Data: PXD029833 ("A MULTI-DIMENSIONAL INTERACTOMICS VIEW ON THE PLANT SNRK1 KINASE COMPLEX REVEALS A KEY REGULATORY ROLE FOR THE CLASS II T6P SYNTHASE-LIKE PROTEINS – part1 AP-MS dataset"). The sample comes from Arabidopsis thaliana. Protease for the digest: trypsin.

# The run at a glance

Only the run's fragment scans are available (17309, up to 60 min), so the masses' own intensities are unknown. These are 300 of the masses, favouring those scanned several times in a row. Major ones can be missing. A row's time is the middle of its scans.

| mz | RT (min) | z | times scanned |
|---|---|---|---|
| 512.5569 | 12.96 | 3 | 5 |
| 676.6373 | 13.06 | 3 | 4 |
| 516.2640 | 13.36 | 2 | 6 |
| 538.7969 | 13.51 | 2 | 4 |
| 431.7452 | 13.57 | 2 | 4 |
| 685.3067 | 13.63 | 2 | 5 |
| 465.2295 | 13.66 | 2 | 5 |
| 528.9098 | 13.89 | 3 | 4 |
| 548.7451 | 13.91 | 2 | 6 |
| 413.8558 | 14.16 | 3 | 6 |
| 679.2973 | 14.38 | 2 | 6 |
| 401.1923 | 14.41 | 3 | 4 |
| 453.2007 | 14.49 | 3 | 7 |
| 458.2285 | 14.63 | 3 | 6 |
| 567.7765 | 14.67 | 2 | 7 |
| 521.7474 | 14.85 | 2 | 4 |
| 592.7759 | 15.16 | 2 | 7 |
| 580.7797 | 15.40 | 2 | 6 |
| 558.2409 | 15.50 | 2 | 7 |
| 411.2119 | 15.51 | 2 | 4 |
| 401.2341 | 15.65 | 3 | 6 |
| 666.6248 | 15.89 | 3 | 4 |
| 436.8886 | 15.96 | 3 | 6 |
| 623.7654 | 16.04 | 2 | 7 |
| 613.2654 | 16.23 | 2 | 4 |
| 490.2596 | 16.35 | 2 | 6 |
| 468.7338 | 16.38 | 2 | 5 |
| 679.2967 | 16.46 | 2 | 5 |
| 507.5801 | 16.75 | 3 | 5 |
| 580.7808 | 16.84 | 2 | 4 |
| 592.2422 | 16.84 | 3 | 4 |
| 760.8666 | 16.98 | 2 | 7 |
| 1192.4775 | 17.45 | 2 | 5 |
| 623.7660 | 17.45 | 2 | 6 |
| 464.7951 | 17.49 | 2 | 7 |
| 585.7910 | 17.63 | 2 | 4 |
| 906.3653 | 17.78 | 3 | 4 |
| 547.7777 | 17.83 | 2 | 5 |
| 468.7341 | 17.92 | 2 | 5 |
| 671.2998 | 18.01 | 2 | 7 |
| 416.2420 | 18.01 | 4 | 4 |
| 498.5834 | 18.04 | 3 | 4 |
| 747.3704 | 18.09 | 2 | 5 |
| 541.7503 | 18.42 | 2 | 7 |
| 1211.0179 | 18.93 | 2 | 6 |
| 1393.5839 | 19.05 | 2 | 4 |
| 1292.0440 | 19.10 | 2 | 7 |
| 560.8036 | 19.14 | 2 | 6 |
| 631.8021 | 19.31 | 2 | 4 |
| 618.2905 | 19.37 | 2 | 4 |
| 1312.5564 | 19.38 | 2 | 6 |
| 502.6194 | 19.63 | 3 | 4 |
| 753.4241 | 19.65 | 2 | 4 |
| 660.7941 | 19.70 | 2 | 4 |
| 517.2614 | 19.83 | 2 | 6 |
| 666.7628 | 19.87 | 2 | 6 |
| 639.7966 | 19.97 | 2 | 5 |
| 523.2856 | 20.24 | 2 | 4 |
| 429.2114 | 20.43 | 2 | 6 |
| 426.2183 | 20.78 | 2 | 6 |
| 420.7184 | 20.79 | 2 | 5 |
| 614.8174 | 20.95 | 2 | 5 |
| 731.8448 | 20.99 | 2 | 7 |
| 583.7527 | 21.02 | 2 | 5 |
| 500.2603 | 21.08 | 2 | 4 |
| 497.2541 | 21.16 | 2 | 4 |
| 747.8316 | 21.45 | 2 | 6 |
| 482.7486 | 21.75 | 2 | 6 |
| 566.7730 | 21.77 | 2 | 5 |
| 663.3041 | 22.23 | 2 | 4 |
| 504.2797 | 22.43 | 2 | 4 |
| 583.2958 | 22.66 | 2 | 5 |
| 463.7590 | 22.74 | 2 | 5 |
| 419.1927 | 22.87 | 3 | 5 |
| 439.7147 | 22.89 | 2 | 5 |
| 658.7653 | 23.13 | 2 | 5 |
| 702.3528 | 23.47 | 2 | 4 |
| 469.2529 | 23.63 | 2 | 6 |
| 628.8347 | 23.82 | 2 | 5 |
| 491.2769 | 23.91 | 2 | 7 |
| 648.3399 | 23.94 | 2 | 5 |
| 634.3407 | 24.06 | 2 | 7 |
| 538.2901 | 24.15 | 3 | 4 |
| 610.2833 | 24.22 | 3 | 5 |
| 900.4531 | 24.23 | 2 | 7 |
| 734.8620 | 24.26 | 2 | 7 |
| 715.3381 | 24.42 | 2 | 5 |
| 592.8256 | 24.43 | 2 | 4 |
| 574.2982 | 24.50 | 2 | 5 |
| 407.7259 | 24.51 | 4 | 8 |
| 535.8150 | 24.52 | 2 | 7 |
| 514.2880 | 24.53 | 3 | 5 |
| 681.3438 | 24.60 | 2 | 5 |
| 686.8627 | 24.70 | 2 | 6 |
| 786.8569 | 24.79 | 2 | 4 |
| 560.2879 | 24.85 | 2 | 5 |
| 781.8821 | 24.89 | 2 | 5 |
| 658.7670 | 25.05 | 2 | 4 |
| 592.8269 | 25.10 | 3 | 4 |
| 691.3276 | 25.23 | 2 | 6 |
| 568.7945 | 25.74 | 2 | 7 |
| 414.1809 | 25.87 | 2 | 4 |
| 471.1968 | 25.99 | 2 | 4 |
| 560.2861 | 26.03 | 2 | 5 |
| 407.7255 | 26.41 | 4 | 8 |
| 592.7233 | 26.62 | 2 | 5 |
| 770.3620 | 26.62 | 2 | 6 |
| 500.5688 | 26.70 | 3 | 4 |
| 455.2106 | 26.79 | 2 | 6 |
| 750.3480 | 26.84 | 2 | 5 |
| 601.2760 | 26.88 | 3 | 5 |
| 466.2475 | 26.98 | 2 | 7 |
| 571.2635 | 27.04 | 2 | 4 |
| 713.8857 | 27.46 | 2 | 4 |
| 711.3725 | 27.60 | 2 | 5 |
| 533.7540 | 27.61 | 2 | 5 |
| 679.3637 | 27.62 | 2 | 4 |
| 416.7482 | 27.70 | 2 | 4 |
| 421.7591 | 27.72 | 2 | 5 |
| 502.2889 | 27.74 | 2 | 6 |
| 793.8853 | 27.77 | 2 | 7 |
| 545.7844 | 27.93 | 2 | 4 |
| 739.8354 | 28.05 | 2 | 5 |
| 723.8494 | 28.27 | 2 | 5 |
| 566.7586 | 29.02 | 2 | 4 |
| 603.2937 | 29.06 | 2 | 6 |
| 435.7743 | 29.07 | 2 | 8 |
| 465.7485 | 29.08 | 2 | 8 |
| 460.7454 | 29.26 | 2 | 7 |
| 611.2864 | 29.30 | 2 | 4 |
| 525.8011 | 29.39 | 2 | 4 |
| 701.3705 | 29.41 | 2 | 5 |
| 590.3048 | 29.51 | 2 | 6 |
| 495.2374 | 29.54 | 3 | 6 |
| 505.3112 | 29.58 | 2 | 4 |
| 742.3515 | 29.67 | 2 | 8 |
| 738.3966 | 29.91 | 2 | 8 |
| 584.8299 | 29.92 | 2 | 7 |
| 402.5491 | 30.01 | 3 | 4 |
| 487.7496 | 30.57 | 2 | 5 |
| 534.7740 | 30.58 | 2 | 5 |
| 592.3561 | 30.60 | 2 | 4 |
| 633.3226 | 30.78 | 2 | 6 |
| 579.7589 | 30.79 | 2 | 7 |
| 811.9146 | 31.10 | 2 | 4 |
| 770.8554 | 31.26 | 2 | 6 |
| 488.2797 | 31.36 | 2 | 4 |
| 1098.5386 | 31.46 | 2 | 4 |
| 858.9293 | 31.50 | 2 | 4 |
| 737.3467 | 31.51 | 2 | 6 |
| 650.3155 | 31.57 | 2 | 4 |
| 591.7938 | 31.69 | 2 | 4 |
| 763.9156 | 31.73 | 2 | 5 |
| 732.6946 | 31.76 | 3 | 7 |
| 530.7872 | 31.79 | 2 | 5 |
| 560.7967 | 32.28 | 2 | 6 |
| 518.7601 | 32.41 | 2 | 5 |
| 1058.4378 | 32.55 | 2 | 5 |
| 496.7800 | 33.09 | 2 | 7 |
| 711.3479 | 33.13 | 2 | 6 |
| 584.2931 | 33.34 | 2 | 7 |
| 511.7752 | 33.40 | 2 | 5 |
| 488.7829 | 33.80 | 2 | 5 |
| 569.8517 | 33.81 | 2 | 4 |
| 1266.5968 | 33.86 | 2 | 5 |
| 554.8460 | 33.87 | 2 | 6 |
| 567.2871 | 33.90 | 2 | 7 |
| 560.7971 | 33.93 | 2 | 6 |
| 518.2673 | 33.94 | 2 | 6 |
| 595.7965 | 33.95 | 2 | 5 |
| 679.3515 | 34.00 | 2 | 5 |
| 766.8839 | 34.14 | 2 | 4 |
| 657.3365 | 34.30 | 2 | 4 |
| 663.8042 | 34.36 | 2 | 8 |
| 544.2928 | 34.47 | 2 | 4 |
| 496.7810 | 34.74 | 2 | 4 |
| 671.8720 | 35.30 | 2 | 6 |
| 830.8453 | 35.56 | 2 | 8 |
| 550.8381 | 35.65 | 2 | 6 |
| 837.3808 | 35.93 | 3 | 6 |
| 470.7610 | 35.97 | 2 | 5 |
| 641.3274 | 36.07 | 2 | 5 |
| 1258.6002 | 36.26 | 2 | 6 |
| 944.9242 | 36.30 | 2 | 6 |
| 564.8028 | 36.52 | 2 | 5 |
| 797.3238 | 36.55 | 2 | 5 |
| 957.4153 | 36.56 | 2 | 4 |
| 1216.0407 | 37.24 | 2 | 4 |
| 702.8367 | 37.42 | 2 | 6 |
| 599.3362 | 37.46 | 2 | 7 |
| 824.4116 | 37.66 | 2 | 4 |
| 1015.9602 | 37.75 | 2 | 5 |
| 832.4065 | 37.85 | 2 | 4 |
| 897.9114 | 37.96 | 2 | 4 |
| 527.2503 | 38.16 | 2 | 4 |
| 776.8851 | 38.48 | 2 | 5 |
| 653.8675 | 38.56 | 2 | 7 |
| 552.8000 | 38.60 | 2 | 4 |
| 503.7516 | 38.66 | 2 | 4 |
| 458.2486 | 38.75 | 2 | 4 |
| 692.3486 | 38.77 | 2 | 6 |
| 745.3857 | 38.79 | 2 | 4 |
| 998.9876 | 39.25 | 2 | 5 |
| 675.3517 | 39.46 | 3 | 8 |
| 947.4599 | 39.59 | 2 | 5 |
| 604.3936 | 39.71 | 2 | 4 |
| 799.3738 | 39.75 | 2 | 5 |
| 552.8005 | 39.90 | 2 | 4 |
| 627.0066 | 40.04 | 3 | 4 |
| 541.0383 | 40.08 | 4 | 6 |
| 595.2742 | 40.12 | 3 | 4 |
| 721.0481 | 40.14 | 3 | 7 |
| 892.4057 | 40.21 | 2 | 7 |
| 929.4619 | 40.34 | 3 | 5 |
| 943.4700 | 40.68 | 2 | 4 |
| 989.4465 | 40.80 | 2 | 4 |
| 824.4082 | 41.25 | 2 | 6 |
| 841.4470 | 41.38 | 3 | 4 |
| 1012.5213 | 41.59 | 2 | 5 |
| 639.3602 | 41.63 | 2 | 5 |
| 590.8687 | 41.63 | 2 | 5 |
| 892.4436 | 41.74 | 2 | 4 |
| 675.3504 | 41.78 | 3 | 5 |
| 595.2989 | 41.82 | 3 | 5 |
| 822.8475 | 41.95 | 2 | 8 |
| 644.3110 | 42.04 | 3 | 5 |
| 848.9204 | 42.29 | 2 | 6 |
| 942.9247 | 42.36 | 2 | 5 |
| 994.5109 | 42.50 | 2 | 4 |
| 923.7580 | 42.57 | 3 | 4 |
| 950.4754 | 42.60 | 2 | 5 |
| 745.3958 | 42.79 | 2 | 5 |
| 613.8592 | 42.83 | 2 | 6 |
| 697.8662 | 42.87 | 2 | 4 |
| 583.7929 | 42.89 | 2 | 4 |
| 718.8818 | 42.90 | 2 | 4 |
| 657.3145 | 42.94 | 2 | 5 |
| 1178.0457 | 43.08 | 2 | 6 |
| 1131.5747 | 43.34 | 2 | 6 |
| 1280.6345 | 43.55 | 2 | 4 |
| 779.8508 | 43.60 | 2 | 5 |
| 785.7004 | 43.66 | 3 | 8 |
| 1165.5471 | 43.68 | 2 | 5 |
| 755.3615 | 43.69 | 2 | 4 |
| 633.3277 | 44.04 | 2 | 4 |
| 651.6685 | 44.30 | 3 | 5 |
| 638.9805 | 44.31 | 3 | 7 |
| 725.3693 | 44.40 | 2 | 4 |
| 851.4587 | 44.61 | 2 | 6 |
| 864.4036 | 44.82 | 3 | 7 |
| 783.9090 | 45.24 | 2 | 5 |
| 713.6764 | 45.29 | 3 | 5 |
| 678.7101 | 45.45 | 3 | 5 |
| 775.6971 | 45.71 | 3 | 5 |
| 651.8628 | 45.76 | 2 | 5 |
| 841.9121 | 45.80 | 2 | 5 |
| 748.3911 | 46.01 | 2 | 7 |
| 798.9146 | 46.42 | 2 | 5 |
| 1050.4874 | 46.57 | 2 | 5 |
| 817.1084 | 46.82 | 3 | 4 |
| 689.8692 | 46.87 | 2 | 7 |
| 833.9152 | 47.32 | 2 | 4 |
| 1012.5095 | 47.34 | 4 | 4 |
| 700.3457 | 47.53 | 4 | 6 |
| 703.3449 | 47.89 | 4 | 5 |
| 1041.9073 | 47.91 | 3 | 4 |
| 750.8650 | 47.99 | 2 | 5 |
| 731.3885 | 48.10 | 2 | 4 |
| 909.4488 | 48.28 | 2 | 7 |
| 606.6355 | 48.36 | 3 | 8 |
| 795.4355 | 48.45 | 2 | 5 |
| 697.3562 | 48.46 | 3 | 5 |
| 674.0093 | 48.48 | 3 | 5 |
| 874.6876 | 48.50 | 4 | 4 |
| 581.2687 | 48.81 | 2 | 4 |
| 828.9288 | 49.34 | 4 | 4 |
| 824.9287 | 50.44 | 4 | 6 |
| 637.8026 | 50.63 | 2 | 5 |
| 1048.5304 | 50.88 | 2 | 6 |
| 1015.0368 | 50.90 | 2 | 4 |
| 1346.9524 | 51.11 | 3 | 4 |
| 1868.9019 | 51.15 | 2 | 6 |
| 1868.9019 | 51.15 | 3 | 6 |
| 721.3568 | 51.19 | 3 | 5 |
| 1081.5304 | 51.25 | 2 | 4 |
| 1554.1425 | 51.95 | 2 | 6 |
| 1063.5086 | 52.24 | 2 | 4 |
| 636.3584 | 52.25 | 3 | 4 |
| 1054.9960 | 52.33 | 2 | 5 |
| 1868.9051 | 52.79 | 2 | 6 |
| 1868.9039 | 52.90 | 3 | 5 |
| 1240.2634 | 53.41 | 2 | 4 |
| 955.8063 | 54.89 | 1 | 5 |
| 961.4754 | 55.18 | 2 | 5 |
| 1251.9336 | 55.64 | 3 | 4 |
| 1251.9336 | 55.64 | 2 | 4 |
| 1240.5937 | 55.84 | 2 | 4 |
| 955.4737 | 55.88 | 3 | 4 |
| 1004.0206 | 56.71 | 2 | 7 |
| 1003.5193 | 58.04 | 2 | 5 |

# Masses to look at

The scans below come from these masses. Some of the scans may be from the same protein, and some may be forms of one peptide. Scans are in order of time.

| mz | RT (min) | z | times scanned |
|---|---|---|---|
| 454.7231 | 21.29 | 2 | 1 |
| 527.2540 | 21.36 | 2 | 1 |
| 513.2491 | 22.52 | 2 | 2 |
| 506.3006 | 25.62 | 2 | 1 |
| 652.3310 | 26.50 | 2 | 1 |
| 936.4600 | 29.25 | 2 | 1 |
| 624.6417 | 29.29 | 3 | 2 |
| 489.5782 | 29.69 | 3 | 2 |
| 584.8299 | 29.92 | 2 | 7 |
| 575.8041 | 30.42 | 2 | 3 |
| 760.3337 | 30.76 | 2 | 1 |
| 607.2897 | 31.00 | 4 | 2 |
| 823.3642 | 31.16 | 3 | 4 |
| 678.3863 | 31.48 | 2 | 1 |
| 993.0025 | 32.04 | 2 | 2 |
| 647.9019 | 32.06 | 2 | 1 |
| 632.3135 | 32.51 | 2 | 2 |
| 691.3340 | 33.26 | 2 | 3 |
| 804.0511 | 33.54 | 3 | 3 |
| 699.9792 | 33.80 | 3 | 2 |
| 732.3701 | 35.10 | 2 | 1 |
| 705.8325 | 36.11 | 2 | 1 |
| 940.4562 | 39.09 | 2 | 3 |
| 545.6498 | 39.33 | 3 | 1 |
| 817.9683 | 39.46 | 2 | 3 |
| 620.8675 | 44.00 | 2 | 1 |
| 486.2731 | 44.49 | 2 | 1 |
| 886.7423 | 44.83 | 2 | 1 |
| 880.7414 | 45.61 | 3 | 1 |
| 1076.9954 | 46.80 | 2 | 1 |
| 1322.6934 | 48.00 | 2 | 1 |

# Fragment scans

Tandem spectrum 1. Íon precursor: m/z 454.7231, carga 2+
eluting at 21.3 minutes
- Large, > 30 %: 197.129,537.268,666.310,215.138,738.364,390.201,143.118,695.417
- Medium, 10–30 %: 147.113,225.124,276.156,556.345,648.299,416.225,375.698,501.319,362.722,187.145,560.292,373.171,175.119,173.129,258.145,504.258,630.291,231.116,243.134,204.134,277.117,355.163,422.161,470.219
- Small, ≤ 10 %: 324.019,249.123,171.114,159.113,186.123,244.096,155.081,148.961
Ranked matches:
#1 ELEFNEK	99%
Protein: DEAD-box ATP-dependent RNA helicase 51 (RH51, Q9LIH9)
What each peak is:
y1	147.113
a2	215.138
b2-H2O	225.124
b2	243.134
internal EF-CO	249.123
y2-H2O	258.145
y2	276.156
internal EF	277.117
y3-NH3	373.171
y3	390.201
y4	537.268
y5-H2O	648.299
y5	666.310

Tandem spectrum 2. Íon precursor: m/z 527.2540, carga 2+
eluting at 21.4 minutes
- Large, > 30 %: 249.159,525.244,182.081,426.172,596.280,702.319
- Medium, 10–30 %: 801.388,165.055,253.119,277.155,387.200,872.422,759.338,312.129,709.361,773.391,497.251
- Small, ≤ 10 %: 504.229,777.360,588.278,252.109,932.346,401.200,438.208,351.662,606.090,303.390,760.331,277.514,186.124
Ranked matches:
#1 YISSHNVAY	98%
Protein: Probable alpha,alpha-trehalose-phosphate synthase [UDP-forming] 11 (TPS11, Q9ZV48)
What each peak is:
y1	182.081
a2	249.159
internal HN	252.109
y2	253.119
b2	277.155
internal SSH	312.129
b6++	351.662
b7++	401.200
internal SSHN	426.172
internal SHNV	438.208
b5	588.278
b6	702.319
y7-H2O	759.338
y7-NH3	760.331
a7	773.391
y7	777.360
b7	801.388
b8	872.422

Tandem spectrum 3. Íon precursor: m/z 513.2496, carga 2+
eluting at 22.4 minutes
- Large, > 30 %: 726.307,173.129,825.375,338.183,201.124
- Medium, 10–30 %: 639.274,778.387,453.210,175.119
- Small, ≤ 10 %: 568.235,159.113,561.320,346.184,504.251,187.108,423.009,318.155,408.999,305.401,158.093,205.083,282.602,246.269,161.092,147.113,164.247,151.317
Ranked matches:
#1 SLVSADDYR	99%
Protein: Probable alpha,alpha-trehalose-phosphate synthase [UDP-forming] 11 (TPS11, Q9ZV48)
What each peak is:
y1-NH3	158.093
internal VS-CO	159.113
a2	173.129
y1	175.119
internal VS	187.108
b2	201.124
y2	338.183
y3	453.210
y4	568.235
y5	639.274
y6	726.307
y7	825.375

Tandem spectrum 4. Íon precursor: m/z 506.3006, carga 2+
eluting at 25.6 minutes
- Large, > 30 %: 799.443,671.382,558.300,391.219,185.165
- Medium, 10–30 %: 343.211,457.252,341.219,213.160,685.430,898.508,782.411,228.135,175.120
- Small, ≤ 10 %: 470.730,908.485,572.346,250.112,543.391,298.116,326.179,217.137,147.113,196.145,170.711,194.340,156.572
Ranked matches:
#1 LVQITNPAR	99%
Protein: Probable alpha,alpha-trehalose-phosphate synthase [UDP-forming] 11 (TPS11, Q9ZV48)
What each peak is:
y1	175.120
a2	185.165
b2	213.160
internal VQ	228.135
y3-NH3	326.179
b3	341.219
y3	343.211
y7-H2O++	391.219
y4	457.252
y5	558.300
y6	671.382
y7-NH3	782.411
y7	799.443
y8	898.508

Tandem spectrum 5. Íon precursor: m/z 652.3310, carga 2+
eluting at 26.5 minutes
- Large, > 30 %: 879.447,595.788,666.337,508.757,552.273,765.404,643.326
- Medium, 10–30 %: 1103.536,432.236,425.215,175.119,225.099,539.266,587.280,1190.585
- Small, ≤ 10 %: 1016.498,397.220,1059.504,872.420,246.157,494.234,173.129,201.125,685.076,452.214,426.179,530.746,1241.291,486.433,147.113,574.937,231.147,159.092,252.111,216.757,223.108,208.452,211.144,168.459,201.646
Ranked matches:
#1 ISSHNVAYWAR	99%
Protein: Probable alpha,alpha-trehalose-phosphate synthase [UDP-forming] 11 (TPS11, Q9ZV48)
What each peak is:
imm W	159.092
a2	173.129
y1	175.119
b2	201.125
internal SH	225.099
y2	246.157
internal HN	252.111
a4	397.220
b4	425.215
y3	432.236
y8++	508.757
y9++	552.273
y10-NH3++	587.280
y10++	595.788
precursor-H2O++	643.326
y5	666.337
y6	765.404
b8	872.420
y7	879.447
y8	1016.498
y9	1103.536
y10	1190.585

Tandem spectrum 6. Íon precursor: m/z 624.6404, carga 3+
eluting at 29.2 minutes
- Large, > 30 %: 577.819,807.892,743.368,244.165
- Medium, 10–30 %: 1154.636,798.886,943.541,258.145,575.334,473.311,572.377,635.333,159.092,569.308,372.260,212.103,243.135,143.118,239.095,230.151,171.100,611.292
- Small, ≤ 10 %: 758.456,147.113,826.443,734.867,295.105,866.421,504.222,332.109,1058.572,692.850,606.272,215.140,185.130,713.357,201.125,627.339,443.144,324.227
Ranked matches:
#1 SGLETDDPNGGAWVTKPK	99%
Protein: Probable alpha,alpha-trehalose-phosphate synthase [UDP-forming] 11 (TPS11, Q9ZV48)
What each peak is:
y1	147.113
imm W	159.092
internal VT	201.125
internal PN	212.103
internal LE-CO	215.140
a3	230.151
internal LE	243.135
y2	244.165
b3	258.145
internal TDD	332.109
y3	372.260
y4	473.311
y11-NH3++	569.308
y5	572.377
y11++	577.819
y12++	635.333
y13++	692.850
y14++	743.368
y6	758.456
y15-H2O++	798.886
y15++	807.892
y9	943.541
y11	1154.636

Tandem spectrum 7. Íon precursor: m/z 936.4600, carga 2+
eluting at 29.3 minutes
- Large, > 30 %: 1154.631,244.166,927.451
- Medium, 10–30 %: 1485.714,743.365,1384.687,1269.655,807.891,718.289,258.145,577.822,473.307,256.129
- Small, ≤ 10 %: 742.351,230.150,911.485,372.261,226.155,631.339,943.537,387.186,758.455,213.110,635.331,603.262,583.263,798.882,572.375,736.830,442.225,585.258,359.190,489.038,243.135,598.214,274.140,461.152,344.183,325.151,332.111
Same neutral mass as scan 6, at another charge and at about the same time. Recurring here: scan 6's y5, y6, y9, y11, y11++, y12++, y14++ and y15++.
Ranked matches:
#1 SGLETDDPNGGAWVTKPK	99%
Protein: Probable alpha,alpha-trehalose-phosphate synthase [UDP-forming] 11 (TPS11, Q9ZV48)
What each peak is:
y2-H2O	226.155
a3	230.150
internal LE	243.135
y2	244.166
b3	258.145
internal TDD	332.111
internal LET	344.183
a4	359.190
y3	372.261
b4	387.186
internal ETDD	461.152
y4	473.307
y5	572.375
y11++	577.822
internal PNGGAW	583.263
b6	603.262
y12++	635.331
b7	718.289
y14++	743.365
y6	758.455
y15-H2O++	798.882
y15++	807.891
precursor-H2O++	927.451
y9	943.537
y11	1154.631
y12	1269.655
y13	1384.687

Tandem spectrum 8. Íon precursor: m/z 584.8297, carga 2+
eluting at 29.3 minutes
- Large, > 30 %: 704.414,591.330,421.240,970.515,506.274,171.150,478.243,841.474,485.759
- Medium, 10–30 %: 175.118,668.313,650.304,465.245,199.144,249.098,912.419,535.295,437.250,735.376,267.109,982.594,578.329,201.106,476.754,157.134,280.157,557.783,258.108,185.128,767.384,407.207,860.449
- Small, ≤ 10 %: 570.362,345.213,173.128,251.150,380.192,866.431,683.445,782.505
Ranked matches:
#1 VVEHLIATMR	99%
Protein: Probable alpha,alpha-trehalose-phosphate synthase [UDP-forming] 11 (TPS11, Q9ZV48)
What each peak is:
a2	171.150
y1	175.118
b2	199.144
internal EH-H2O	249.098
internal HL	251.150
internal EH	267.109
internal EHL	380.192
y3	407.207
y7++	421.240
a4	437.250
b4	465.245
y8-H2O++	476.754
y4	478.243
y8++	485.759
y9++	535.295
b5	578.329
y5	591.330
y6	704.414
y7	841.474
y8	970.515
Further peaks fit a co-eluting peptide: AIEAVLPKPTK (2+, m/z 583.86): b2 185.128, y3 345.213, y5 570.362, y6 683.445, y9 982.594

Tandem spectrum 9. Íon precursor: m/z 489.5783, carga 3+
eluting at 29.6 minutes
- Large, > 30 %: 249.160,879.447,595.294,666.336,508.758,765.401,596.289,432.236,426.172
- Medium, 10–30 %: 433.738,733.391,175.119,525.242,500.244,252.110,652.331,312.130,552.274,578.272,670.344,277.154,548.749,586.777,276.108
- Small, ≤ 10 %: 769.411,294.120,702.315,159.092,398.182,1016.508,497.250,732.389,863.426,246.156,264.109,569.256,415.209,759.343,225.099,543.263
Against scan 5, this peptide measures about 163.07 Da heavier. Recurring here: scan 5's y2, y3, y5, y6, y7, y8, y8++ and y9++.
Ranked matches:
#1 YISSHNVAYWAR	99%
Protein: Probable alpha,alpha-trehalose-phosphate synthase [UDP-forming] 11 (TPS11, Q9ZV48)
What each peak is:
imm W	159.092
y1	175.119
internal SH	225.099
y2	246.156
a2	249.160
internal HN	252.110
b2	277.154
internal SSH-H2O	294.120
internal SSH	312.130
y3-NH3	415.209
internal SSHN	426.172
y3	432.236
y8-NH3++	500.244
y8++	508.758
y9-H2O++	543.263
y9++	552.274
y4-NH3	578.272
y10-H2O++	586.777
y4	595.294
y11++	652.331
y5	666.336
b6	702.315
y6	765.401
y7	879.447
y8	1016.508

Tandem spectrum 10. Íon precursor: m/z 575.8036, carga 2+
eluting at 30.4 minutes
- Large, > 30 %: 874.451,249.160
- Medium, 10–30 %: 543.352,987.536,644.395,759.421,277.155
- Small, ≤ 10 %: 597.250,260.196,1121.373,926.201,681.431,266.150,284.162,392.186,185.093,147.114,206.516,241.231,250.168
Ranked matches:
#1 YLDDTPSVIK	99%
Protein: Probable alpha,alpha-trehalose-phosphate synthase [UDP-forming] 11 (TPS11, Q9ZV48)
What each peak is:
y1	147.114
internal PS	185.093
a2	249.160
y2	260.196
internal PSV-H2O	266.150
b2	277.155
internal PSV	284.162
b3	392.186
y5	543.352
y6	644.395
y7	759.421
y8	874.451
y9	987.536

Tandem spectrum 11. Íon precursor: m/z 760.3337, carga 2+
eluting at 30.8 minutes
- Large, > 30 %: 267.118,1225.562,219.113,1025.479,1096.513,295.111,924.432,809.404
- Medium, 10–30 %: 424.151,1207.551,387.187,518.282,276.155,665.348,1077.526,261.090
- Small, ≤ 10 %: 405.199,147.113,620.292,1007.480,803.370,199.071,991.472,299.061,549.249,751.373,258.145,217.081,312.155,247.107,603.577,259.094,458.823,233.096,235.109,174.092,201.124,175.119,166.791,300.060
Ranked matches:
#1 YMEATDGSFIEEK	99%
Protein: Probable alpha,alpha-trehalose-phosphate synthase [UDP-forming] 11 (TPS11, Q9ZV48)
What each peak is:
y1	147.113
internal TD-H2O	199.071
internal TD	217.081
internal ME-CO	233.096
internal SF	235.109
y2-H2O	258.145
internal EE	259.094
internal ME	261.090
a2	267.118
y2	276.155
b2	295.111
y3-H2O	387.187
y3	405.199
b3	424.151
y4	518.282
y5	665.348
y7	809.404
y8	924.432
y9-H2O	1007.480
y9	1025.479
y10	1096.513
y11-H2O	1207.551
y11	1225.562

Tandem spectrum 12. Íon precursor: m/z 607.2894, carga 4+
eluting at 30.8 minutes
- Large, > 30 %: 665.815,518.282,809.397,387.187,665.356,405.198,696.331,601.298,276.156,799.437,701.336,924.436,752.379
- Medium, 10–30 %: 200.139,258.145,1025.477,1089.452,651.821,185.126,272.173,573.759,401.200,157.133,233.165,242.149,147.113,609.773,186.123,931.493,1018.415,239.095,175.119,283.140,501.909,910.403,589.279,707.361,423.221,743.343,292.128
Against scan 11, the neutral mass is about 906.48 Da heavier. Shared peaks include scan 11's y1, y2, y3, y4, y5, y7, y8 and y9.
Ranked matches:
#1 IAKPVM(ox)NHYMEATDGSFIEEK	60%
#2 IAKPVMNHYM(ox)EATDGSFIEEK	40%
The site of the modification is ambiguous.
Protein: Probable alpha,alpha-trehalose-phosphate synthase [UDP-forming] 11 (TPS11, Q9ZV48)
What each peak is (first sequence):
y1	147.113
a2	157.133
b2	185.126
internal AK	200.139
y2-H2O	258.145
y2	276.156
internal GSF	292.128
y3-H2O	387.187
b10+++	401.200
y3	405.198
y4	518.282
b10++	601.298
y5	665.356
b11++	665.815
b12++	701.336
b13-NH3++	743.343
y6	752.379
y7	809.397
y8	924.436
y9	1025.477

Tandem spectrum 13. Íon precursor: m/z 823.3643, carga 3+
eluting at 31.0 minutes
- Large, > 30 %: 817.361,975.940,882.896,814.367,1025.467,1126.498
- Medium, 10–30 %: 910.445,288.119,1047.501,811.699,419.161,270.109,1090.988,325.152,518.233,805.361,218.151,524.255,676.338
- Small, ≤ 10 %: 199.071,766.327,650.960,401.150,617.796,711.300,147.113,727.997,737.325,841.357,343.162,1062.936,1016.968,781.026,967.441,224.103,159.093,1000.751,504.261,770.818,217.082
Ranked matches:
#1 ESAMVWHHQEADHSFGSWQAK	99%
Protein: Probable alpha,alpha-trehalose-phosphate synthase [UDP-forming] 11 (TPS11, Q9ZV48)
What each peak is:
y1	147.113
imm W	159.093
b2-H2O	199.071
b2	217.082
y2	218.151
b3-H2O	270.109
b3	288.119
b4-H2O	401.150
b4	419.161
b5	518.233
y9++	524.255
y6	676.338
b12++	711.300
y13-NH3++	737.325
b13-H2O++	770.818
y14-H2O++	805.361
y14++	814.367
precursor-H2O+++	817.361
b7	841.357
y15++	882.896
y8	910.445
y16++	975.940
y17-NH3++	1016.968
y17++	1025.467
y9	1047.501
y18++	1090.988
y19++	1126.498

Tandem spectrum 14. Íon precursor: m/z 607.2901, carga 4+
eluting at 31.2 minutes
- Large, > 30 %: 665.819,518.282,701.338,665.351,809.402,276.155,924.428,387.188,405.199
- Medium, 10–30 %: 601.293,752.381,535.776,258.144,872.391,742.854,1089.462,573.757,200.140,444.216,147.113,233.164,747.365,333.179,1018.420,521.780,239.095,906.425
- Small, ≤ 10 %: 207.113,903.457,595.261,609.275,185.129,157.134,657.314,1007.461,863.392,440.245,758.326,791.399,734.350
Relative to scan 11, the neutral mass is about 906.48 Da heavier. Recurring here: that scan's y1, y2, y3, y4, y5, y7 and y8.
Ranked matches:
#1 IAKPVM(ox)NHYMEATDGSFIEEK	95%
Protein: Probable alpha,alpha-trehalose-phosphate synthase [UDP-forming] 11 (TPS11, Q9ZV48)
What each peak is:
y1	147.113
a2	157.134
b2	185.129
internal AK	200.140
y2-H2O	258.144
y2	276.155
y5++	333.179
y3-H2O	387.188
y3	405.199
b11+++	444.216
y4	518.282
b9++	535.776
b10++	601.293
y5	665.351
b11++	665.819
b12++	701.338
b13-H2O++	742.854
y6	752.381
internal PVM(ox)NHY	758.326
y7-H2O	791.399
y7	809.402
b16-H2O++	872.391
y8-H2O	906.425
y8	924.428
y9-H2O	1007.461

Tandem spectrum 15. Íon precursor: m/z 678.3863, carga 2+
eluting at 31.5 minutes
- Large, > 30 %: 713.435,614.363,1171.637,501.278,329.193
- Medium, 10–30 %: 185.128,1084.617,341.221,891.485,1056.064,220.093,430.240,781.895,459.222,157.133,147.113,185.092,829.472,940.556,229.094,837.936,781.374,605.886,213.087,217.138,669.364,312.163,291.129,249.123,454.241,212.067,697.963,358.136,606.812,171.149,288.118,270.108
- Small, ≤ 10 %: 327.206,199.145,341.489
Ranked matches:
#1 IASGSNLVIATPGR	99%
Protein: DEAD-box ATP-dependent RNA helicase 51 (RH51, Q9LIH9)
What each peak is:
a2	157.133
b2	185.128
y3-NH3	312.163
y3	329.193
y4	430.240
y5	501.278
y6	614.363
y7	713.435
y9	940.556
y11	1084.617
y12	1171.637

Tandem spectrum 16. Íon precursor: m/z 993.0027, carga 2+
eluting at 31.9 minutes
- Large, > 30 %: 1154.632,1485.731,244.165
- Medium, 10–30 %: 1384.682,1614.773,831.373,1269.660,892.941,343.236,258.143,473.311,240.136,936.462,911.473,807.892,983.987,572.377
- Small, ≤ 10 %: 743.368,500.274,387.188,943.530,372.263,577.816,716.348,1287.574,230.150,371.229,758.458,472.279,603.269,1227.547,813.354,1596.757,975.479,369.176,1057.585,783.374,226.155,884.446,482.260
Compared with scan 7, this peptide measures about 113.09 Da heavier. Shared peaks include scan 7's y6, y9, y11, y11++, y12, y13, y14++ and y15++. Shifted by that mass: scan 7's b3 to 371.229 (b4 here), b4 to 500.274 (b5 here), b6 to 716.348 (b7 here), b7 to 831.373 (b8 here).
Ranked matches:
#1 LSGLETDDPNGGAWVTKPK	99%
Protein: Probable alpha,alpha-trehalose-phosphate synthase [UDP-forming] 11 (TPS11, Q9ZV48)
What each peak is:
y2-H2O	226.155
a3	230.150
b3-H2O	240.136
y2	244.165
b3	258.143
a4	343.236
b4	371.229
y3	372.263
internal SGLE	387.188
y9++	472.279
y4	473.311
b5-H2O	482.260
b5	500.274
y5	572.377
y11++	577.816
b7	716.348
y14++	743.368
y6	758.458
y15++	807.892
b8-H2O	813.354
b8	831.373
y17++	892.941
y18++	936.462
y9	943.530
precursor-H2O++	983.987
y10	1057.585
y11	1154.632
b13	1227.547
y12	1269.660
y13	1384.682
y14	1485.731
y15-H2O	1596.757
y15	1614.773

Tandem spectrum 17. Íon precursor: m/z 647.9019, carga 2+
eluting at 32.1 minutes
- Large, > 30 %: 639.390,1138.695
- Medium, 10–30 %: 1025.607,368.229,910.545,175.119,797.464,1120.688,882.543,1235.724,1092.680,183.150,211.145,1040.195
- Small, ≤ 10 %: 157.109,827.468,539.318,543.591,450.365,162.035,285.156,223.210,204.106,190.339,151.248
Ranked matches:
#1 RIVVSNQLPLR	99%
Protein: Probable alpha,alpha-trehalose-phosphate synthase [UDP-forming] 11 (TPS11, Q9ZV48)
What each peak is:
y1-H2O	157.109
y1	175.119
internal LP-CO	183.150
internal LP	211.145
y3-NH3	368.229
precursor-NH3++	639.390
b7	797.464
y7	827.468
b8	910.545
y9	1025.607
b10	1120.688
y10	1138.695

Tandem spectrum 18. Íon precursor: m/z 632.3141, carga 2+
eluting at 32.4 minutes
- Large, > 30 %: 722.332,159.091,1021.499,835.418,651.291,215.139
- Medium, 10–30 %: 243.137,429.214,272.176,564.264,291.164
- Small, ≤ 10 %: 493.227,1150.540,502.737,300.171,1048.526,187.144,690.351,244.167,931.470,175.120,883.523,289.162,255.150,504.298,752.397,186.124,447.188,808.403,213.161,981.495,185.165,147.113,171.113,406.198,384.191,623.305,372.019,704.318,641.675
Ranked matches:
#1 LEWLASASDGSK	99%
Protein: Probable alpha,alpha-trehalose-phosphate synthase [UDP-forming] 11 (TPS11, Q9ZV48)
What each peak is:
y1	147.113
imm W	159.091
a2	215.139
b2	243.137
internal WL-CO	272.176
y3	291.164
internal WL	300.171
y4	406.198
b3	429.214
y5	493.227
y10-NH3++	502.737
y6	564.264
precursor-H2O++	623.305
y7	651.291
y8-H2O	704.318
y8	722.332
y9	835.418
y10	1021.499
y11	1150.540

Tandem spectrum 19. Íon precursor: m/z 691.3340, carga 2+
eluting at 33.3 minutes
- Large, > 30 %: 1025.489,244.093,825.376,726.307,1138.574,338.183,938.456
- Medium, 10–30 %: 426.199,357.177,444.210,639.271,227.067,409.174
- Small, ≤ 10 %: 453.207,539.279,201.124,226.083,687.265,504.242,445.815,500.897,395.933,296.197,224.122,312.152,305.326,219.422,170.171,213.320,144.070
Compared with scan 3, this peptide measures about 356.17 Da heavier. Recurring here: scan 3's y2, y3, y5, y6 and y7.
Ranked matches:
#1 DQLSLVSADDYR	99%
Protein: Probable alpha,alpha-trehalose-phosphate synthase [UDP-forming] 11 (TPS11, Q9ZV48)
What each peak is:
internal LS	201.124
b2-H2O	226.083
b2-NH3	227.067
b2	244.093
y2	338.183
b3	357.177
b4-H2O	426.199
b4	444.210
y3	453.207
y9-H2O++	504.242
b5-H2O	539.279
y5	639.271
y6	726.307
y7	825.376
y8	938.456
y9	1025.489
y10	1138.574

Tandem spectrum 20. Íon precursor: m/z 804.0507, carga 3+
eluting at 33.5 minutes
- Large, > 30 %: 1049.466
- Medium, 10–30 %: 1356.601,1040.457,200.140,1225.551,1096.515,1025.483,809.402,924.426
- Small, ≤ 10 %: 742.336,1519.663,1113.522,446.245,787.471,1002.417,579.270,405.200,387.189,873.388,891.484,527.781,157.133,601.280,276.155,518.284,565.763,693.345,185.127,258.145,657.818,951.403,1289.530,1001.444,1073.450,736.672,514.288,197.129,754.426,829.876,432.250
Against scan 14, this peptide measures about 16.00 Da lighter. The peaks in common include that scan's b2, y2, y3, y4, y7 and y8. Shifted by that mass, divided by the ion's charge: that scan's b9++ to 527.781, b11++ to 657.818, b12++ to 693.345.
Ranked matches:
#1 IAKPVMNHYMEATDGSFIEEK	99%
Protein: Probable alpha,alpha-trehalose-phosphate synthase [UDP-forming] 11 (TPS11, Q9ZV48)
What each peak is:
a2	157.133
b2	185.127
b4-NH3++	197.129
internal AK	200.140
y2-H2O	258.145
y2	276.155
y3-H2O	387.189
y3	405.200
b8++	446.245
y4	518.284
b9++	527.781
internal PVMNH	579.270
b11++	657.818
b12++	693.345
internal PVMNHY	742.336
b7	754.426
y7	809.402
b15++	829.876
b16++	873.388
b8	891.484
y8	924.426
y16++	951.403
y9	1025.483
y18-H2O++	1040.457
y18++	1049.466
y10	1096.515
y19++	1113.522
y11	1225.551
y12	1356.601
y13	1519.663

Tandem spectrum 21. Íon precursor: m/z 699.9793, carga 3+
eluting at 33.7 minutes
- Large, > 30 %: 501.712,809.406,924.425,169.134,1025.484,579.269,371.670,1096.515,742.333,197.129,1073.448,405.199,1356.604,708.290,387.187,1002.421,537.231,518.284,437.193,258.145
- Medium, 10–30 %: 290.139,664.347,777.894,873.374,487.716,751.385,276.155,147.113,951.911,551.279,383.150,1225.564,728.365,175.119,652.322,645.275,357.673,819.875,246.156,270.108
Compared with scan 20, the neutral mass is about 312.21 Da lighter. The peaks in common include scan 20's y3, y4, y7, y8, y9, y10, y11 and y12. Moved by the same mass, divided by the ion's charge: that scan's b8 to 579.269 (b5 here), b8++ to 290.139 (b5++ here), b9++ to 371.670 (b6++ here), b11++ to 501.712 (b8++ here), b12++ to 537.231 (b9++ here).
Ranked matches:
#1 PVMNHYMEATDGSFIEEK	99%
Protein: Probable alpha,alpha-trehalose-phosphate synthase [UDP-forming] 11 (TPS11, Q9ZV48)
What each peak is:
y1	147.113
a2	169.134
b2	197.129
y2-H2O	258.145
y2	276.155
b5++	290.139
b6++	371.670
internal MNH	383.150
y3-H2O	387.187
y3	405.199
b7++	437.193
b8++	501.712
y4	518.284
b9++	537.231
a5	551.279
b5	579.269
b11++	645.275
b13-H2O++	708.290
b6	742.333
y7	809.406
b7	873.374
y8	924.425
b8	1002.421
y9	1025.484
b9	1073.448
y10	1096.515
y11	1225.564
y12	1356.604

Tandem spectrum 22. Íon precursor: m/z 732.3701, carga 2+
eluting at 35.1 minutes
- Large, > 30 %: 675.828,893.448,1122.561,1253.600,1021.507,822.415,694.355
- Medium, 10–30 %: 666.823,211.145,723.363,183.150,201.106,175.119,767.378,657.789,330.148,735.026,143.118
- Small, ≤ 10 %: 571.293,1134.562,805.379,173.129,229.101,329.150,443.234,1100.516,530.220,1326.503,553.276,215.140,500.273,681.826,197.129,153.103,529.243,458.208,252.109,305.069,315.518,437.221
Ranked matches:
#1 LPMTQAQGSLFDR	99%
Protein: Probable alpha,alpha-trehalose-phosphate synthase [UDP-forming] 11 (TPS11, Q9ZV48)
What each peak is:
y1	175.119
a2	183.150
internal PM-CO	201.106
b2	211.145
internal PM	229.101
internal PMT	330.148
y3	437.221
b4	443.234
internal PMTQ	458.208
internal PMTQA	529.243
b5-H2O	553.276
b5	571.293
y12-H2O++	666.823
y12++	675.828
y6	694.355
precursor-H2O++	723.363
y7-NH3	805.379
y7	822.415
y8	893.448
y9	1021.507
y10	1122.561
y11	1253.600

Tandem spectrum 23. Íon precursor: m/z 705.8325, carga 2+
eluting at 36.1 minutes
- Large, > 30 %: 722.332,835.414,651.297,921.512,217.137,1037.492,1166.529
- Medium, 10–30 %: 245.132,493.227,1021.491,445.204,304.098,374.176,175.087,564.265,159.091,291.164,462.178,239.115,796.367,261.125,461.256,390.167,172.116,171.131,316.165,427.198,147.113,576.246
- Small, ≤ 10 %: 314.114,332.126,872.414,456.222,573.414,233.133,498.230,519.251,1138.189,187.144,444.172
Against scan 18, the neutral mass is about 147.04 Da heavier. The peaks in common include that scan's y1, y3, y5, y6, y7, y8 and y9. Shifted by that mass: scan 18's b3 to 576.246 (b4 here).
Ranked matches:
#1 MLEW(ox)LASASDGSK	85%
#2 M(ox)LEWLASASDGSK	15%
The site of the modification is ambiguous.
Protein: Probable alpha,alpha-trehalose-phosphate synthase [UDP-forming] 11 (TPS11, Q9ZV48)
What each peak is (first sequence):
y1	147.113
imm W	159.091
a2	217.137
b2	245.132
y3	291.164
internal EW(ox)-H2O	314.114
internal W(ox)L	316.165
internal EW(ox)	332.126
b3	374.176
y5	493.227
y10++	519.251
y6	564.265
b4	576.246
y7	651.297
y8	722.332
y9	835.414
y10	1037.492
y11	1166.529

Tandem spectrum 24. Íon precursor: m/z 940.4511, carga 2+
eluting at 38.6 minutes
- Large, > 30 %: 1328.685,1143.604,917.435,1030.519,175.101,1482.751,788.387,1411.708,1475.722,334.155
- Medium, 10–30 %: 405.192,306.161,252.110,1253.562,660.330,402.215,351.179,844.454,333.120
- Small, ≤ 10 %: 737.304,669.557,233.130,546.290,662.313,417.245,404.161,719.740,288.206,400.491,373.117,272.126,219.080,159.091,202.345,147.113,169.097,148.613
Ranked matches:
#1 FWAM(ox)GQLLEQNEELR	99%
Protein: Probable alpha,alpha-trehalose-phosphate synthase [UDP-forming] 11 (TPS11, Q9ZV48)
What each peak is:
imm W	159.091
internal AM(ox)	219.080
y2	288.206
a2	306.161
b2	334.155
internal AM(ox)GQ	404.161
b3	405.192
y3	417.245
y4	546.290
y5	660.330
b6	737.304
y6	788.387
y7	917.435
y8	1030.519
y9	1143.604
y11	1328.685
y12	1475.722
y13-CH4SO	1482.751

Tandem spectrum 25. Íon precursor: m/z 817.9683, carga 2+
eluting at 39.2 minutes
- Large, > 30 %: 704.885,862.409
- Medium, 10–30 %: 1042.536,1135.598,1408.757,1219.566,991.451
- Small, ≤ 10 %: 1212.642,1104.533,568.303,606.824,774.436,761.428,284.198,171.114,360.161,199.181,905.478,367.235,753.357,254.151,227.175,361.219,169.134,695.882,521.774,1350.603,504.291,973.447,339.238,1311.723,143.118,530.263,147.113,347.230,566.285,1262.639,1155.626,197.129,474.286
Ranked matches:
#1 ILPVGIHMGQIESIK	99%
Protein: Probable alpha,alpha-trehalose-phosphate synthase [UDP-forming] 11 (TPS11, Q9ZV48)
What each peak is:
internal GI-CO	143.118
y1	147.113
internal PV-CO	169.134
internal GI	171.114
internal PV	197.129
a2	199.181
b2	227.175
internal PVG	254.151
y3	347.230
internal LPVG	367.235
internal PVGIH	504.291
y9++	521.774
y11++	606.824
y13-H2O++	695.882
y13++	704.885
y14++	761.428
y7	774.436
y8	905.478
y9	1042.536
y10	1155.626
y11	1212.642
y12	1311.723
y13	1408.757

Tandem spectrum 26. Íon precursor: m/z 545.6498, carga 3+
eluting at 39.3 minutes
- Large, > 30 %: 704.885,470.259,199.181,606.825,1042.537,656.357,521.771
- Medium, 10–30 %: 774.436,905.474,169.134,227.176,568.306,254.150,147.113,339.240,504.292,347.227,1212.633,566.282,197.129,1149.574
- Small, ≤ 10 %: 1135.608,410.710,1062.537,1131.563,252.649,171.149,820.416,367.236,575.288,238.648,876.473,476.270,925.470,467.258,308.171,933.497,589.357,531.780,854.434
Same neutral mass as scan 25, in a different charge state and at about the same time. Recurring here: that scan's y3, y7, y8, y9, y9++, y11, y11++ and y13++.
Ranked matches:
#1 ILPVGIHMGQIESIK	99%
Protein: Probable alpha,alpha-trehalose-phosphate synthase [UDP-forming] 11 (TPS11, Q9ZV48)
What each peak is:
y1	147.113
internal PV-CO	169.134
internal PV	197.129
a2	199.181
b2	227.176
internal PVG	254.150
internal GIH	308.171
y3	347.227
internal LPVG	367.236
y13+++	470.259
y4	476.270
internal PVGIH	504.292
y9++	521.771
y5	589.357
y11++	606.825
y12++	656.357
y13++	704.885
y7	774.436
y8	905.474
y9	1042.537
y11	1212.633

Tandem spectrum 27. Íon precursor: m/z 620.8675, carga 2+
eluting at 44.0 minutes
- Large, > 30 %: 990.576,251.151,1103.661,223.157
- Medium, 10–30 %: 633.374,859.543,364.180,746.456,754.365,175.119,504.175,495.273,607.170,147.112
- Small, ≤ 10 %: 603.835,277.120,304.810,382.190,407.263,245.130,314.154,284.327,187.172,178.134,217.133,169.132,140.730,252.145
Ranked matches:
#1 HLMILPTFLR	99%
Protein: Probable alpha,alpha-trehalose-phosphate synthase [UDP-forming] 11 (TPS11, Q9ZV48)
What each peak is:
y1	175.119
a2	223.157
internal LM	245.130
b2	251.151
b3-H2O	364.180
b3	382.190
b4	495.273
y5	633.374
y6	746.456
y7	859.543
y8	990.576
y9	1103.661

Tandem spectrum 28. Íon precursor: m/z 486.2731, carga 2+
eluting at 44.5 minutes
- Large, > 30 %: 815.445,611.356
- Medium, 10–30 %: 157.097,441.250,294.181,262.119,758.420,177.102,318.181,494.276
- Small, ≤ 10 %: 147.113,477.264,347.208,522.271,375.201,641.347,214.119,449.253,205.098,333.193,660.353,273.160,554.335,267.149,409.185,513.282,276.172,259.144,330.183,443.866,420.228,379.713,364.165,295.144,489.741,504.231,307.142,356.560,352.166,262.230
Ranked matches:
#1 GVGFGLFFK	99%
Protein: Probable alpha,alpha-trehalose-phosphate synthase [UDP-forming] 11 (TPS11, Q9ZV48)
What each peak is:
y1	147.113
b2	157.097
internal GF-CO	177.102
internal GF	205.098
b3	214.119
internal GFG	262.119
internal FF-CO	267.149
y2-H2O	276.172
y2	294.181
internal FF	295.144
internal FGL	318.181
internal GFGL	375.201
y6++	379.713
y3	441.250
precursor-H2O++	477.264
b6-H2O	513.282
y4	554.335
y5	611.356
b7-H2O	660.353
y6	758.420
y7	815.445

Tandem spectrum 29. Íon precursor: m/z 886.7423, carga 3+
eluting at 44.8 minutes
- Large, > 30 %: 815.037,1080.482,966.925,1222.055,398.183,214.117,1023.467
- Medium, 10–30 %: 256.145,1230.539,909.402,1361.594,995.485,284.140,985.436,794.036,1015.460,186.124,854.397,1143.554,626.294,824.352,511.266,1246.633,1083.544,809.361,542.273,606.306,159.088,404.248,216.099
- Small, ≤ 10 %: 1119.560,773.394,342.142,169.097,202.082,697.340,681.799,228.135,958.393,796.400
Ranked matches:
#1 VNPWNIDAVTNAMSSAMTM(ox)SDKEK via the M+2 peak	95%
Protein: Probable alpha,alpha-trehalose-phosphate synthase [UDP-forming] 11 (TPS11, Q9ZV48)
What each peak is:
a2	186.124
b2	214.117
internal TN	216.099
internal NI	228.135
internal PW-CO	256.145
internal PW	284.140
internal NPW	398.183
y3	404.248
internal PWNI	511.266
y5	606.306
internal PWNID	626.294
y22+++	815.037
y15++	824.352
y7	854.397
y17++	909.402
y18-NH3++	958.393
y18++	966.925
y8	985.436
y19++	1023.467
y20++	1080.482
y22++	1222.055
y11	1230.539
y12	1361.594

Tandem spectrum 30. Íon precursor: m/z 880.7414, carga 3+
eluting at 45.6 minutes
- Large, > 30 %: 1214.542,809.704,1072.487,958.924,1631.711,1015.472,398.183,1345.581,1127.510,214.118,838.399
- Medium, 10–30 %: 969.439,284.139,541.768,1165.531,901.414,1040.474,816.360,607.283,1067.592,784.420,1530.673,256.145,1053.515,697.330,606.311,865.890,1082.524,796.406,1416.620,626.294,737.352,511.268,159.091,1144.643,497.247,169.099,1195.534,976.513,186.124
Ranked matches:
#1 VNPWNIDAVTNAMSSAMTMSDKEK	99%
Protein: Probable alpha,alpha-trehalose-phosphate synthase [UDP-forming] 11 (TPS11, Q9ZV48)
What each peak is:
imm W	159.091
a2	186.124
b2	214.118
internal PW-CO	256.145
internal PW	284.139
internal NPW	398.183
b4	497.247
internal PWNI	511.268
y5	606.311
internal PWNID	626.294
internal PWNIDA	697.330
y6	737.352
y22+++	809.704
y15++	816.360
y7	838.399
y16++	865.890
y17++	901.414
y18++	958.924
y8	969.439
y19++	1015.472
y9	1040.474
y20++	1072.487
y10	1127.510
y21++	1165.531
y11	1214.542
y12	1345.581
y13	1416.620
y14	1530.673
y15	1631.711

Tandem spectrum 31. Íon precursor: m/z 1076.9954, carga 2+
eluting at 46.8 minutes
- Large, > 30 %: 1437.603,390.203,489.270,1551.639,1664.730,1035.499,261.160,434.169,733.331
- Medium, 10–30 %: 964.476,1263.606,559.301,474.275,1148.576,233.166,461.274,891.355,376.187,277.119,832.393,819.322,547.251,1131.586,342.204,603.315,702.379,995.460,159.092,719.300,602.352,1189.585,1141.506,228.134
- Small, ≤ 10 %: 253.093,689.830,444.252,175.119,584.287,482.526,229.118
Ranked matches:
#1 IFEVLNPDDDYVWIHDY	99%
Protein: Probable alpha,alpha-trehalose-phosphate synthase [UDP-forming] 11 (TPS11, Q9ZV48)
What each peak is:
imm W	159.092
internal LN	228.134
internal EV	229.118
a2	233.166
internal HD	253.093
b2	261.160
internal FE	277.119
internal EVL	342.204
internal FEV	376.187
b3	390.203
y3	434.169
a4	461.274
b4	489.270
y4	547.251
b5	602.352
y11++	719.300
y5	733.331
y6	832.393
y7	995.460
b10-NH3	1141.506
y11	1437.603
y12	1551.639
y13	1664.730

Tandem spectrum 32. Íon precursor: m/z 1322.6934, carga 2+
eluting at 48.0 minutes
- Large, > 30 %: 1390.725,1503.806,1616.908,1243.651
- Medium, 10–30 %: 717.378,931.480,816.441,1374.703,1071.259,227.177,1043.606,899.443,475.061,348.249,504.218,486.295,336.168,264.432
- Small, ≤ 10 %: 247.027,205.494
Ranked matches:
#1 IIETAGENEALLFEALNVNDELVK	90%
Protein: TOM1-like protein 1 (TOL1, Q9LFL3)
What each peak is:
b2	227.177
y6	717.378
y7	816.441
y11	1243.651
y12	1390.725
y13	1503.806
y14	1616.908

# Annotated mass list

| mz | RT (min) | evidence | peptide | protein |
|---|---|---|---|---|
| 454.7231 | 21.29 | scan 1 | ELEFNEK | RH51 |
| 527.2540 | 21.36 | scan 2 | YISSHNVAY | TPS11 |
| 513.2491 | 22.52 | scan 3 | SLVSADDYR | TPS11 |
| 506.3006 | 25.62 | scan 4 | LVQITNPAR | TPS11 |
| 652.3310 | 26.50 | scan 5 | ISSHNVAYWAR | TPS11 |
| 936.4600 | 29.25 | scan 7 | SGLETDDPNGGAWVTKPK | TPS11 |
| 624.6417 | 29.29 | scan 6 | SGLETDDPNGGAWVTKPK | TPS11 |
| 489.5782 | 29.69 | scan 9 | YISSHNVAYWAR | TPS11 |
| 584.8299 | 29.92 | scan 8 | VVEHLIATMR | TPS11 |
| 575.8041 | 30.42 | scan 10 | YLDDTPSVIK | TPS11 |
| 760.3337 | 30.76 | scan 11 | YMEATDGSFIEEK | TPS11 |
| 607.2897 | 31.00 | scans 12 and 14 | IAKPVM(ox)NHYMEATDGSFIEEK | TPS11 |
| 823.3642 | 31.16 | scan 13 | ESAMVWHHQEADHSFGSWQAK | TPS11 |
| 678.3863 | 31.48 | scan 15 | IASGSNLVIATPGR | RH51 |
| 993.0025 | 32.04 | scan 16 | LSGLETDDPNGGAWVTKPK | TPS11 |
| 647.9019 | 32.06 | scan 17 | RIVVSNQLPLR | TPS11 |
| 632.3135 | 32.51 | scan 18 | LEWLASASDGSK | TPS11 |
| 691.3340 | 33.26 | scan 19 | DQLSLVSADDYR | TPS11 |
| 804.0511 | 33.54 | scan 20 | IAKPVMNHYMEATDGSFIEEK | TPS11 |
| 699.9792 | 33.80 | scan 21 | PVMNHYMEATDGSFIEEK | TPS11 |
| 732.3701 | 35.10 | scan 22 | LPMTQAQGSLFDR | TPS11 |
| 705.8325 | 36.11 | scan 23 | MLEW(ox)LASASDGSK (site uncertain) | TPS11 |
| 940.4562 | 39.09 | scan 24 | FWAM(ox)GQLLEQNEELR | TPS11 |
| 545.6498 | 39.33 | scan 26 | ILPVGIHMGQIESIK | TPS11 |
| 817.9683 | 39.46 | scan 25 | ILPVGIHMGQIESIK | TPS11 |
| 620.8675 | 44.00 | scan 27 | HLMILPTFLR | TPS11 |
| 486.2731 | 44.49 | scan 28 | GVGFGLFFK | TPS11 |
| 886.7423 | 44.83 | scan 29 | VNPWNIDAVTNAMSSAMTM(ox)SDKEK via the M+2 peak | TPS11 |
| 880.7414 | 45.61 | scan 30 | VNPWNIDAVTNAMSSAMTMSDKEK | TPS11 |
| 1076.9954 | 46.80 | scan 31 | IFEVLNPDDDYVWIHDY | TPS11 |
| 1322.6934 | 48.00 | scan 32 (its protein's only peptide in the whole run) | IIETAGENEALLFEALNVNDELVK | TOL1 (rests on one peptide) |

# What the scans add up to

- Scans 1 and 15: 2 peptides of DEAD-box ATP-dependent RNA helicase 51 (RH51, Q9LIH9). These scans cover residues 208-221 and 459-465 of its 568 residues.
- Scans 2, 3, 4, 5, 6, 7, 8, 9, 10, 11, 12, 13, 14, 16, 17, 18, 19, 20, 21, 22, 23, 24, 25, 26, 27, 28, 29, 30 and 31: 24 peptides of Probable alpha,alpha-trehalose-phosphate synthase [UDP-forming] 11 (TPS11, Q9ZV48). These scans cover residues 8-19, 33-62, 153-165, 182-208, 292-306, 344-358, 363-371, 486-509, 519-530, 550-558, 676-717, 753-762 and 817-839 of its 862 residues.